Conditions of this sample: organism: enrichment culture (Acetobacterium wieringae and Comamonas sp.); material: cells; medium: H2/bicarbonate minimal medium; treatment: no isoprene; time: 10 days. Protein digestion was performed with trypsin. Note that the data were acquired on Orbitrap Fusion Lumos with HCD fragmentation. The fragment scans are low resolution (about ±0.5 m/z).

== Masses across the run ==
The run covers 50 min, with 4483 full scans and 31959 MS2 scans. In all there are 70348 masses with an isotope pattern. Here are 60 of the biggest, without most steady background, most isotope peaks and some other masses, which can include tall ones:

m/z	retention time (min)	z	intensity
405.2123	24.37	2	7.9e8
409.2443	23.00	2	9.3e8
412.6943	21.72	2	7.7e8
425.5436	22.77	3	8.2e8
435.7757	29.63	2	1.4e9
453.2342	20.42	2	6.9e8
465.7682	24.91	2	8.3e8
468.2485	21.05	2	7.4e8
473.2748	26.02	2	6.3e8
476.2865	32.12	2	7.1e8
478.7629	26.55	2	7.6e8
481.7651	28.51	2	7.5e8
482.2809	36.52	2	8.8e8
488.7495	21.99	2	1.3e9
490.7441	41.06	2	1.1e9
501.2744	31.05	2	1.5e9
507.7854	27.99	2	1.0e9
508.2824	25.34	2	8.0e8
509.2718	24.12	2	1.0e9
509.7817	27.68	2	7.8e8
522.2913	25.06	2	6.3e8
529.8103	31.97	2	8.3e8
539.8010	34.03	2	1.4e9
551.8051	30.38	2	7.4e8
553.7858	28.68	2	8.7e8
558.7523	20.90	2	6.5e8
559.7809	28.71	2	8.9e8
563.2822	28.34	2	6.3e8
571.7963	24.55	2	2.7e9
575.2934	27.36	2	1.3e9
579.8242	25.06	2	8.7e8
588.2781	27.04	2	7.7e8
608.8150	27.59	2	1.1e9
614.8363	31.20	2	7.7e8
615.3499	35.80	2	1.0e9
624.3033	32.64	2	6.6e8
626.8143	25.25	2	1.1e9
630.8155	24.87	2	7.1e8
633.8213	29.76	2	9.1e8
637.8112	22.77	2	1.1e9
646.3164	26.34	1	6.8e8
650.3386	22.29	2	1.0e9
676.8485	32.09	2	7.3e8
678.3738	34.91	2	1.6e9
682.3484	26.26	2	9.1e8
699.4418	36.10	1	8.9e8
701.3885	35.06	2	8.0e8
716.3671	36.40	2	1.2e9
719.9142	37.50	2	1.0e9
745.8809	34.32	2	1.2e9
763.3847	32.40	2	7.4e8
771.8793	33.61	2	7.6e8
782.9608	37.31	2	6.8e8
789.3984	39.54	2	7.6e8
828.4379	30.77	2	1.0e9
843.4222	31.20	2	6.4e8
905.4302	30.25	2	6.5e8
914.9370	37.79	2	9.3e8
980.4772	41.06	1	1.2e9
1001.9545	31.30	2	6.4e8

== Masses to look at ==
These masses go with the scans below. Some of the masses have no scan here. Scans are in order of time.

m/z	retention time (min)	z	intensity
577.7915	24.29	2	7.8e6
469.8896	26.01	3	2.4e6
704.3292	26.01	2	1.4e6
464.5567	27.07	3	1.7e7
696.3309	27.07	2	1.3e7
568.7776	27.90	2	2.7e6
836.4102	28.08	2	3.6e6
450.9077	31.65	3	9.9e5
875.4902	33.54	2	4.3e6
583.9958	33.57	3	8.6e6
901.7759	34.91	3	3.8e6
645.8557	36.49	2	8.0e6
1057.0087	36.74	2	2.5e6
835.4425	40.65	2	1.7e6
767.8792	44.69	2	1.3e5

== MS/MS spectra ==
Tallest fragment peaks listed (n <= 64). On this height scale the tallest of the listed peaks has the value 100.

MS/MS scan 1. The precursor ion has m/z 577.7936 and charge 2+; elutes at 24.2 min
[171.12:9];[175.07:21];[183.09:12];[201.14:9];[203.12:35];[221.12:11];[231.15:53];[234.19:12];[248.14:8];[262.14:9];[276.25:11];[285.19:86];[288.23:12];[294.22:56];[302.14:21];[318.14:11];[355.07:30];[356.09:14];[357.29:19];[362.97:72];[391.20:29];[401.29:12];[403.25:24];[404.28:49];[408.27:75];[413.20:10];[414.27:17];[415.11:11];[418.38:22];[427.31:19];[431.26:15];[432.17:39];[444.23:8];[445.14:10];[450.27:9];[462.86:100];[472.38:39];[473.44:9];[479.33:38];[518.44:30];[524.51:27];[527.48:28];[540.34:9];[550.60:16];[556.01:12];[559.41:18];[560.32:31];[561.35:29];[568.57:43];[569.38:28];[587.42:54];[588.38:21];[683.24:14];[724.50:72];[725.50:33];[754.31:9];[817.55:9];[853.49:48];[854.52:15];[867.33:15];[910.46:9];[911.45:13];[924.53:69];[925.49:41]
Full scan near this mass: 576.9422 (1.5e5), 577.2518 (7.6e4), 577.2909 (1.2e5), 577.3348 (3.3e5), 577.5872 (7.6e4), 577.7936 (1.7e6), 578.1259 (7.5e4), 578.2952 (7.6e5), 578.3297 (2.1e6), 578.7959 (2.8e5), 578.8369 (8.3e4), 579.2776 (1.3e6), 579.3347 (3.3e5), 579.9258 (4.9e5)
Marked peaks:
ion	m/z
y1	175.07
y2	288.23
y3	401.29
y4	472.38
y5	587.42
y5^2	294.22
y6	724.50
y6^2	362.97
y7	853.49
y7^2	427.31
y8	924.53
y8^2	462.86
y9^2	527.48
b2	231.15
b3	302.14
b4	431.26
b6	683.24
b7	754.31
b4-H2O	413.20
a2	203.12
a4	403.25
parent-H2O^2	568.57
y4 M+1	473.44
y5 M+1	588.38
y6 M+1	725.50
y7 M+1	854.52
y8 M+1	925.49
Best hit: TEAEHDAIIR (confidence 99%)

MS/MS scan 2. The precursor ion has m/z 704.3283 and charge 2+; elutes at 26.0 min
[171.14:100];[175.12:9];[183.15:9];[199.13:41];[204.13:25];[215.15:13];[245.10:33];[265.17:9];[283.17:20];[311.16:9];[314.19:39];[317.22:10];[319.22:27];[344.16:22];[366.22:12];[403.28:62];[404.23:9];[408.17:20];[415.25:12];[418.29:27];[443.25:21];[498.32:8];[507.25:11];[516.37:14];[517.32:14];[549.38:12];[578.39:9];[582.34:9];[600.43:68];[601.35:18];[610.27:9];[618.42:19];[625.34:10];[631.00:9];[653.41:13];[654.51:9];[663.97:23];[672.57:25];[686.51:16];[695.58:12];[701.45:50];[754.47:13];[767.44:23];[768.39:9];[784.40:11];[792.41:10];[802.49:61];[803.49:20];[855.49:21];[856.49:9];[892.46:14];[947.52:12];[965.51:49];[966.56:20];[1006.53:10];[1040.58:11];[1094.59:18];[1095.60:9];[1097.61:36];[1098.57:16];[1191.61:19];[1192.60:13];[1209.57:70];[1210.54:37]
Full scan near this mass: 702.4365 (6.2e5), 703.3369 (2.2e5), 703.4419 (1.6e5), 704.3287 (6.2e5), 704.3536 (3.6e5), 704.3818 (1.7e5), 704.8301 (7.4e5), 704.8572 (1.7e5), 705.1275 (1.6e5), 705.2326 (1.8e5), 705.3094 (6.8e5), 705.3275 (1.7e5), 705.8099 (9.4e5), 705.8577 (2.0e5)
Marked peaks:
ion	m/z
y1	175.12
y3	403.28
y4	516.37
y5	653.41
y6	754.47
y7	855.49
y9	1040.58
y10	1097.61
y10^2	549.38
y11^2	631.00
b2	311.16
b8	892.46
y4-H2O	498.32
a2	283.17
parent-H2O^2	695.58
y3 M+1	404.23
y7 M+1	856.49
y10 M+1	1098.57
Best hit: M[+15.9949]YGGQTTHIPMR (confidence 99%)

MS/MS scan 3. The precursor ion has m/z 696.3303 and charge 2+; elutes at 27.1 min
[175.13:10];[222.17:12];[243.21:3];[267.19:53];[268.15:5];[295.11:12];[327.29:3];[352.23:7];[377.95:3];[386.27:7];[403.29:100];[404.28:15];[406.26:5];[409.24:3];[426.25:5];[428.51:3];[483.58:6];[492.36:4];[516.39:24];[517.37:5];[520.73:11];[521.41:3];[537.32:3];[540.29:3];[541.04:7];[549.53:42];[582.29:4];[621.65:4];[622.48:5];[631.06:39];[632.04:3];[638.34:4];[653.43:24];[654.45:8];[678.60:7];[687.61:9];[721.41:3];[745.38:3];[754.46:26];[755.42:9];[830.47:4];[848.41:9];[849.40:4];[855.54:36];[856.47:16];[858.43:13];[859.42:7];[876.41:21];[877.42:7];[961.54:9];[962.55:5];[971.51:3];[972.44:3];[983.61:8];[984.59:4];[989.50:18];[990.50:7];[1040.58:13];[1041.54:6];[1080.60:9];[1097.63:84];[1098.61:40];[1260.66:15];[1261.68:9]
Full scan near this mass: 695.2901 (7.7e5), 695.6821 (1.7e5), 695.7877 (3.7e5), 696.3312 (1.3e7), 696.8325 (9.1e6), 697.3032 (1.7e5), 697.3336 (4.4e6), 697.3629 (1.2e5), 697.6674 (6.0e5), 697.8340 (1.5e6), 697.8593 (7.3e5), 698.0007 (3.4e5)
Compared with scan 2, this peptide measures about 16.00 Da lighter. The peaks in common include that scan's y4, y5, y6, y7, y9, y10, y10^2 and y11^2. Shifted by that mass: that scan's b2 to 295.11, b8 to 876.41.
Marked peaks:
ion	m/z
y1	175.13
y3	403.29
y4	516.39
y5	653.43
y6	754.46
y6^2	377.95
y7	855.54
y7^2	428.51
y8	983.61
y8^2	492.36
y9	1040.58
y9^2	520.73
y10	1097.63
y10^2	549.53
y11	1260.66
y11^2	631.06
b2	295.11
b3	352.23
b4	409.24
b5	537.32
b6	638.34
b8	876.41
b9	989.50
y3-NH3	386.27
y10-NH3	1080.60
b7-H2O	721.41
b8-H2O	858.43
b9-H2O	971.51
b9-NH3	972.44
a2	267.19
a8	848.41
a9	961.54
parent-H2O^2	687.61
y3 M+1	404.28
y4 M+1	517.37
y5 M+1	654.45
y6 M+1	755.42
y7 M+1	856.47
b8 M+1	877.42
y8 M+1	984.59
b9 M+1	990.50
y9 M+1	1041.54
y10 M+1	1098.61
y11 M+1	1261.68
Best hit: MYGGQTTHIPMR (confidence 99%)

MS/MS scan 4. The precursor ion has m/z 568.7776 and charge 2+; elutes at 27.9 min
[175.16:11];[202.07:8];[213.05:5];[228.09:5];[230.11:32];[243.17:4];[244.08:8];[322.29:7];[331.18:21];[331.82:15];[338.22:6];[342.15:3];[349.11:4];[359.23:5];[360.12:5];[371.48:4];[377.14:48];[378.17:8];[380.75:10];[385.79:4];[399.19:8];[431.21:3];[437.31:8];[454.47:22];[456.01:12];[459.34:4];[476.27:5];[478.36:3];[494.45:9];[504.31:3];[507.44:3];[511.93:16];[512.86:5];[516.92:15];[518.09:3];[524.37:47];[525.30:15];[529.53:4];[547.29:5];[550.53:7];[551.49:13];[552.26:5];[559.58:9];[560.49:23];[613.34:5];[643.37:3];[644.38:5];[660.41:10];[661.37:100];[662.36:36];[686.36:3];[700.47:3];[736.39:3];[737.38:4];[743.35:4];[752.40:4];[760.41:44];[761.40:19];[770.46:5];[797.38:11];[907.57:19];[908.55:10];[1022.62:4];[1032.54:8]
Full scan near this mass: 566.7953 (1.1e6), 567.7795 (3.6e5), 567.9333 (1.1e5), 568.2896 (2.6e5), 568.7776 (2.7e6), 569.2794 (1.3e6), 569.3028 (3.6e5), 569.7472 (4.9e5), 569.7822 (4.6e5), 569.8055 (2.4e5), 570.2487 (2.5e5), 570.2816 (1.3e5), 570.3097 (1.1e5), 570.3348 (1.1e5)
Marked peaks:
ion	m/z
y1	175.16
y2	338.22
y3	437.31
y4	524.37
y5	661.37
y5^2	331.18
y6	760.41
y6^2	380.75
y7	907.57
y7^2	454.47
y8	1022.62
y8^2	511.93
b2	230.11
b3	377.14
b4	476.27
b5	613.34
b6	700.47
y5-H2O	643.37
y5-NH3	644.38
y6-NH3	743.35
b2-NH3	213.05
b3-H2O	359.23
a2	202.07
a3	349.11
parent-H2O^2	559.58
b3 M+1	378.17
y4 M+1	525.30
y5 M+1	662.36
y6 M+1	761.40
y7 M+1	908.55
Best hit: NDFVHSVYR (confidence 99%)

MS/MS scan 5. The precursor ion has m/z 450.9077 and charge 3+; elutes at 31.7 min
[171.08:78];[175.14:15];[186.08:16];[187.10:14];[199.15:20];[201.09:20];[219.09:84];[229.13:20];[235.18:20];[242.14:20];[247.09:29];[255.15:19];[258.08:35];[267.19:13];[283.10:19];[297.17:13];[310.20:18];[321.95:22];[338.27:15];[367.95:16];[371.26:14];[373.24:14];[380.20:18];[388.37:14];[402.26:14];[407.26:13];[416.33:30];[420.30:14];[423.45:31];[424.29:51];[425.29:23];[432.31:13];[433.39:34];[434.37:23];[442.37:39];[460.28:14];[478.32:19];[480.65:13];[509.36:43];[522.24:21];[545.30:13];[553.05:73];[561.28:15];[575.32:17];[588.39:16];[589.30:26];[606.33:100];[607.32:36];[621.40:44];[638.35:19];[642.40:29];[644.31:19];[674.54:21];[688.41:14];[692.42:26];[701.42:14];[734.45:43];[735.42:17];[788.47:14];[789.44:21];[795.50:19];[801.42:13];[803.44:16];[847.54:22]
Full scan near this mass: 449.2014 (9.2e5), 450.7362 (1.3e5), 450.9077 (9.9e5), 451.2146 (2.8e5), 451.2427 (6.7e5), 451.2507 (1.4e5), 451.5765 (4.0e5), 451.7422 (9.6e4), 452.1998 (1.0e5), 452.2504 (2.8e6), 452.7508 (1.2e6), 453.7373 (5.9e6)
Marked peaks:
ion	m/z
y2	310.20
y6	606.33
y7	734.45
y7^2	367.95
y8	847.54
y8^2	424.29
y11^2	553.05
b2	247.09
b7^2	373.24
b2-H2O	229.13
a2	219.09
y5 or y10^2	509.36
y6 M+1	607.32
y7 M+1	735.42
Best hit: DMSGLLKPGAAYK (confidence 99%)

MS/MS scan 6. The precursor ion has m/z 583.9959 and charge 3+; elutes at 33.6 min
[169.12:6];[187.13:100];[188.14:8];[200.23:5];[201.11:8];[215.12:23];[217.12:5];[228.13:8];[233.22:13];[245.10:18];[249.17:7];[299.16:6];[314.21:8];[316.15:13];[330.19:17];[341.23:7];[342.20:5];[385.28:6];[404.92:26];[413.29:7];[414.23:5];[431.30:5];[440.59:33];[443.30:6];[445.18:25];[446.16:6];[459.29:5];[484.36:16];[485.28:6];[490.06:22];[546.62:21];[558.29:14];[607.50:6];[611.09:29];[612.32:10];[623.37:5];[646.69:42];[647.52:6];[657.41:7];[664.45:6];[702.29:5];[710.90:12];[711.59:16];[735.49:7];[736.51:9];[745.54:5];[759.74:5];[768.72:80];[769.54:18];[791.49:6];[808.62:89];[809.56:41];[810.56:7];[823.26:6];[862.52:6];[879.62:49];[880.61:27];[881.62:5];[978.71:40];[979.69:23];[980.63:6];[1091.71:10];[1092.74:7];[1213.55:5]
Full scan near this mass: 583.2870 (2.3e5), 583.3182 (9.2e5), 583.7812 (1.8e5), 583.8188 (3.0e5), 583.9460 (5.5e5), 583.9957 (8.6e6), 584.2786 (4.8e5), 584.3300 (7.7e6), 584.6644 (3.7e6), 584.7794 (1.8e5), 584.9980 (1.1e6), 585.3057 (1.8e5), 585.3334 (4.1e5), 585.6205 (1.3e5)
Marked peaks:
ion	m/z
y4	484.36
y6	711.59
y7	808.62
y7^2	404.92
y8	879.62
y8^2	440.59
y9	978.71
y9^2	490.06
y10	1091.71
y10^2	546.62
y11^2	611.09
y12^2	646.69
y13^2	710.90
y14^2	768.72
b2	215.12
b3	330.19
b4	459.29
a2	187.13
y4 M+1	485.28
y7 M+1	809.56
y8 M+1	880.61
y9 M+1	979.69
y10 M+1	1092.74
Best hit: DVDEAEIVAPVKPVIR (confidence 99%)

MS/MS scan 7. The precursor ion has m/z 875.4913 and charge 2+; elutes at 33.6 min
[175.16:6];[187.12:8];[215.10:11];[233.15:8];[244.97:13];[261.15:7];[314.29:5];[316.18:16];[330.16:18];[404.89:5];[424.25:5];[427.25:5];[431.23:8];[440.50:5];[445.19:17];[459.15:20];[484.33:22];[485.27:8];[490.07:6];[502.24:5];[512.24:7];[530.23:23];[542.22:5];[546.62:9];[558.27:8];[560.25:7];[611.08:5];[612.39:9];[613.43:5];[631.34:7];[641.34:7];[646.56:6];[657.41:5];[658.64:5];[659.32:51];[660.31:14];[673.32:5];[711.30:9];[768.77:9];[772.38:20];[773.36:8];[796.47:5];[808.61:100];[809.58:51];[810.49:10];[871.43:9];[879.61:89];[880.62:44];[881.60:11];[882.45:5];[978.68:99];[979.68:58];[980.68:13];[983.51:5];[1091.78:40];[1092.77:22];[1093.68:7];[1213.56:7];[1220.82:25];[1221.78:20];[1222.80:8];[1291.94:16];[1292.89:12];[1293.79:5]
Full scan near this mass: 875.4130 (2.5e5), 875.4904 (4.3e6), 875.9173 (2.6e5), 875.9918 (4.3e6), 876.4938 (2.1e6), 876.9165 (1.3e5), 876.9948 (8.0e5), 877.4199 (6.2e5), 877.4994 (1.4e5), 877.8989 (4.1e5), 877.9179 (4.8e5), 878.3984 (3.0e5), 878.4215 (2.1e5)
Same neutral mass as scan 6, at another charge and at about the same time. Shared peaks include that scan's y8^2, y9, y9^2, y10, y10^2, y11^2, y12^2 and y14^2.
Marked peaks:
ion	m/z
y1	175.16
y4	484.33
y5	612.39
y7	808.61
y8	879.61
y8^2	440.50
y9	978.68
y9^2	490.07
y10	1091.78
y10^2	546.62
y11	1220.82
y11^2	611.08
y12	1291.94
y12^2	646.56
y14^2	768.77
b2	215.10
b3	330.16
b4	459.15
b5	530.23
b6	659.32
b7	772.38
b8	871.43
b5-H2O	512.24
b6-H2O	641.34
a2	187.12
a4	431.23
a5	502.24
a6	631.34
y4 M+1	485.27
b6 M+1	660.31
b7 M+1	773.36
y7 M+1	809.58
y8 M+1	880.62
y9 M+1	979.68
y10 M+1	1092.77
y11 M+1	1221.78
y12 M+1	1292.89
Best hit: DVDEAEIVAPVKPVIR (confidence 99%)

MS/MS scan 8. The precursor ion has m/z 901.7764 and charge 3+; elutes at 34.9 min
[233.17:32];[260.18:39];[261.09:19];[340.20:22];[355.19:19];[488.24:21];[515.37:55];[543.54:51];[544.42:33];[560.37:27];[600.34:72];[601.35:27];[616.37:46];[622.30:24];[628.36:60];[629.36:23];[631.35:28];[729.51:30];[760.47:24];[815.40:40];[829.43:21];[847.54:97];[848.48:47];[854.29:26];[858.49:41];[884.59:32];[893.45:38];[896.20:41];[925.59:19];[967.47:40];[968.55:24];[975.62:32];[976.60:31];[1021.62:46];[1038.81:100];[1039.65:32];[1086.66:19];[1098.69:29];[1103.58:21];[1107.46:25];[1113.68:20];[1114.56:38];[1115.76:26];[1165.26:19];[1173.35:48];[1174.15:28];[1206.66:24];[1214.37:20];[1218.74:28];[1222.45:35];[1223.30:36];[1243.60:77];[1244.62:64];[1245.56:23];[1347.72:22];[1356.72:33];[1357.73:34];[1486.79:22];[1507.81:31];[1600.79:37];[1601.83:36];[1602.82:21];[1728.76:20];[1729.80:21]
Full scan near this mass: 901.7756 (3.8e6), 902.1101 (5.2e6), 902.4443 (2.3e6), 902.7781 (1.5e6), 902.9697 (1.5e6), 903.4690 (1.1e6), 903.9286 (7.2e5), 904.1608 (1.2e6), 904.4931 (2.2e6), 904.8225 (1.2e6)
Marked peaks:
ion	m/z
y2	260.18
y5	560.37
y6	631.35
y7	760.47
y8	847.54
y9	975.62
y10	1103.58
y11	1218.74
y12	1347.72
y16^2	925.59
y18^2	1038.81
b5	628.36
b7	854.29
b8	967.47
b9	1114.56
b10	1243.60
b10^2	622.30
b11	1356.72
b13	1600.79
b14	1728.76
b20^2	1173.35
y8-H2O	829.43
y10-NH3	1086.66
a2	233.17
y21^3 or b21^3	815.40
y21^2 or b21^2	1222.45
parent-H2O^3	896.20
b5 M+1	629.36
y8 M+1	848.48
b8 M+1	968.55
b9 M+1	1115.76
b10 M+1	1244.62
b11 M+1	1357.73
b13 M+1	1601.83
b14 M+1	1729.80
Best hit: FIDDHPELFEIEDQKSEASNVLK (confidence 99%)

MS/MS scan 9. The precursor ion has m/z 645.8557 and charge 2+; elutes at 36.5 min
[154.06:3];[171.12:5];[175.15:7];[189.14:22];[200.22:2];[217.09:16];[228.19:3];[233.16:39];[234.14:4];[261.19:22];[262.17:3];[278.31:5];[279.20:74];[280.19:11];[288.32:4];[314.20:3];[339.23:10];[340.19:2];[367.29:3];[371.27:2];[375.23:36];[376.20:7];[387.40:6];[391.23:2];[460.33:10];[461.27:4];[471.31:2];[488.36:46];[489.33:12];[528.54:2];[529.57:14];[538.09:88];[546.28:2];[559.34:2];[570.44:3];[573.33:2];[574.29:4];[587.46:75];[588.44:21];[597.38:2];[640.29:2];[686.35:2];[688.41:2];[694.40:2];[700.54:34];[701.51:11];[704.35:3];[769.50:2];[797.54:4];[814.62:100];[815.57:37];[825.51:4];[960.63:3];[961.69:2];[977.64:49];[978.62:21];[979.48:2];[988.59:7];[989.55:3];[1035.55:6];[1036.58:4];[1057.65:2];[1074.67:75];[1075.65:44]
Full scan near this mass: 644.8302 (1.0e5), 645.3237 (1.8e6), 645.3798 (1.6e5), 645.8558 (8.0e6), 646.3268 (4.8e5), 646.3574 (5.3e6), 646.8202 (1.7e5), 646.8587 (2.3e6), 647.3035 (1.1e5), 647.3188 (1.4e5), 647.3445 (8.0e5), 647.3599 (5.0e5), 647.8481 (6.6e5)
Marked peaks:
ion	m/z
y1	175.15
y2	288.32
y3	387.40
y4	488.36
y5	587.46
y6	700.54
y7	814.62
y8	977.64
y9	1074.67
y9^2	538.09
b2	217.09
b3	314.20
b6	704.35
y4-NH3	471.31
y5-NH3	570.44
y7-NH3	797.54
y8-NH3	960.63
y9-NH3	1057.65
b5-H2O	573.33
b5-NH3	574.29
b6-H2O	686.35
a2	189.14
y4 M+1	489.33
y5 M+1	588.44
y6 M+1	701.51
y7 M+1	815.57
y8-NH3 M+1	961.69
y8 M+1	978.62
y9 M+1	1075.65
Best hit: SEPYNIVTVLR (confidence 99%)

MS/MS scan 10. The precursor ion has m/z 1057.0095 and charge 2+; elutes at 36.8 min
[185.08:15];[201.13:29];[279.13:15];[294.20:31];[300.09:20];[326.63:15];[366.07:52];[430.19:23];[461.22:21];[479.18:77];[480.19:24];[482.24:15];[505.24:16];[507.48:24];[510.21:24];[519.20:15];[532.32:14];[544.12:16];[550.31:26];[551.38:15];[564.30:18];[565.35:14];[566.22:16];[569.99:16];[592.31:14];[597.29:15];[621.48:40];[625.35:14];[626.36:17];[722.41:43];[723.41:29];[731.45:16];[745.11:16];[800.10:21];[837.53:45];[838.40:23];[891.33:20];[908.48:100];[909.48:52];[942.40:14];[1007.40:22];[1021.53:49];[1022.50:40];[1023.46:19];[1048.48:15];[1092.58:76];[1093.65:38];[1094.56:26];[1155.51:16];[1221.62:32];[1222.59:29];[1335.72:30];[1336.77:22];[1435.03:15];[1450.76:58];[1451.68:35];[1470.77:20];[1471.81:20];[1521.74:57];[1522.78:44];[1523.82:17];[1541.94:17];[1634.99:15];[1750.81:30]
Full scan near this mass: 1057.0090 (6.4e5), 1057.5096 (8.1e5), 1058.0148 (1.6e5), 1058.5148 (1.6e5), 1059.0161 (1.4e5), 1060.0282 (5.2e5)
Marked peaks:
ion	m/z
y2	294.20
y4	507.48
y5	621.48
y6	722.41
y7	837.53
y8	908.48
y9	1021.53
y10	1092.58
y11	1221.62
y12	1335.72
y13	1450.76
y14	1521.74
b2	201.13
b4	479.18
b5	592.31
b4-H2O	461.22
a5	564.30
b4 M+1	480.19
y7 M+1	838.40
y8 M+1	909.48
y9 M+1	1022.50
y10 M+1	1093.65
y11 M+1	1222.59
y12 M+1	1336.77
y13 M+1	1451.68
y14 M+1	1522.78
Best hit: ISYDLADNEALADTNNVFK (confidence 99%)

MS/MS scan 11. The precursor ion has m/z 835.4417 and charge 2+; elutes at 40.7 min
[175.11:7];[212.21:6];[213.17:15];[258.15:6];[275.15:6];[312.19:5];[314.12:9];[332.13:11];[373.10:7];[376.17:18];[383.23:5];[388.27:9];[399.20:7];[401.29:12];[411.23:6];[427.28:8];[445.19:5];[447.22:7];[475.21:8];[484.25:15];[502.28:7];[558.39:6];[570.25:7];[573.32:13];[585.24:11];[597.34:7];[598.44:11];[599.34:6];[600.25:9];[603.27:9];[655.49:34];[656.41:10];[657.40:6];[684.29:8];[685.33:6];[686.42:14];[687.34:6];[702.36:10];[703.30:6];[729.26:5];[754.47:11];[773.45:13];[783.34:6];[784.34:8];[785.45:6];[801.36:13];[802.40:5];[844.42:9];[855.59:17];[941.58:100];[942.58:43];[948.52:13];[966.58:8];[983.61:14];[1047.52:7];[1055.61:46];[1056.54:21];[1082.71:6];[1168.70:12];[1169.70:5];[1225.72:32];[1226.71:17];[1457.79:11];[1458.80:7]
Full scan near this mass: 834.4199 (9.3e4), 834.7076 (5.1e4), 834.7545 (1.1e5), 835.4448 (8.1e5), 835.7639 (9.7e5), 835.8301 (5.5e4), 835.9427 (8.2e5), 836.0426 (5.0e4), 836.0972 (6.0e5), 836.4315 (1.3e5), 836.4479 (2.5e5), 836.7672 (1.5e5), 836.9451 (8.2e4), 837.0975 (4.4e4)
Marked peaks:
ion	m/z
y1	175.11
y3	401.29
y5	573.32
y6	686.42
y7	773.45
y8	844.42
y9	941.58
y10	1055.61
y11	1168.70
y12	1225.72
b3	332.13
b4	445.19
b5	502.28
b7	729.26
y3-H2O	383.23
b3-H2O	314.12
b4-H2O	427.28
b5-H2O	484.25
b6-H2O	597.34
b10-H2O	966.58
y6 M+1	687.34
y9 M+1	942.58
y10 M+1	1056.54
y11 M+1	1169.70
y12 M+1	1226.71
Best hit: ESDLGLNPASLGDLIR (confidence 99%)

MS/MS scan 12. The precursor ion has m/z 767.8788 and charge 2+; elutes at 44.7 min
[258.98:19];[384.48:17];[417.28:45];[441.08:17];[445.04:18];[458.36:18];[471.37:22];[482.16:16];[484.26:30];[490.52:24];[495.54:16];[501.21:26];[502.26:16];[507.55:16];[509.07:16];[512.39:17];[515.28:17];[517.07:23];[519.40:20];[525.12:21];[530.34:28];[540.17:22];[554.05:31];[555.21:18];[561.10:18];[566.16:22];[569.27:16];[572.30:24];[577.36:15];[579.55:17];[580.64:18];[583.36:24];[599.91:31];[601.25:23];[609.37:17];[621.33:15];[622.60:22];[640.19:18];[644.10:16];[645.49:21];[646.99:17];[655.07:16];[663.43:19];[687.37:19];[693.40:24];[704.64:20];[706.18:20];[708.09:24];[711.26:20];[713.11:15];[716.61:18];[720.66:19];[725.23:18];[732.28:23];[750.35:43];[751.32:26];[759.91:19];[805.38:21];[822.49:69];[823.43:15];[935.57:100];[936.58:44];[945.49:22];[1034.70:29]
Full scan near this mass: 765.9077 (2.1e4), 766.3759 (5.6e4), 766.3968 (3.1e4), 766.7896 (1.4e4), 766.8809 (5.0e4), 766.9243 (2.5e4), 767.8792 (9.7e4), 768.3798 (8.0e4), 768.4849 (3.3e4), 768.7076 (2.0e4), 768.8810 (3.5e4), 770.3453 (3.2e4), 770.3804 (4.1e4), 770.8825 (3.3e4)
Marked peaks:
ion	m/z
y3	417.28
y4	530.34
y5	693.40
y6	822.49
y7	935.57
y8	1034.70
b4	501.21
y4-H2O	512.39
b4-NH3	484.26
a5	572.30
y6 M+1	823.43
y7 M+1	936.58
Best hit: [+43.0058]-NNDNVIEYILER (confidence 80%)

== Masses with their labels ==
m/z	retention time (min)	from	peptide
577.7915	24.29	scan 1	TEAEHDAIIR
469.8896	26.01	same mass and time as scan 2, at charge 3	M[+15.9949]YGGQTTHIPMR
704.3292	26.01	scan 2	M[+15.9949]YGGQTTHIPMR
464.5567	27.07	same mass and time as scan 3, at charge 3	MYGGQTTHIPMR
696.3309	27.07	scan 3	MYGGQTTHIPMR
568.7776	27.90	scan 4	NDFVHSVYR
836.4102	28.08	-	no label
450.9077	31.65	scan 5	DMSGLLKPGAAYK
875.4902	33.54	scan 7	DVDEAEIVAPVKPVIR
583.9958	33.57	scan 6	DVDEAEIVAPVKPVIR
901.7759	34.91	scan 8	FIDDHPELFEIEDQKSEASNVLK
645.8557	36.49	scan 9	SEPYNIVTVLR
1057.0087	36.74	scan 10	ISYDLADNEALADTNNVFK
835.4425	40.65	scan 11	ESDLGLNPASLGDLIR
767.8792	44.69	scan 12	[+43.0058]-NNDNVIEYILER (uncertain)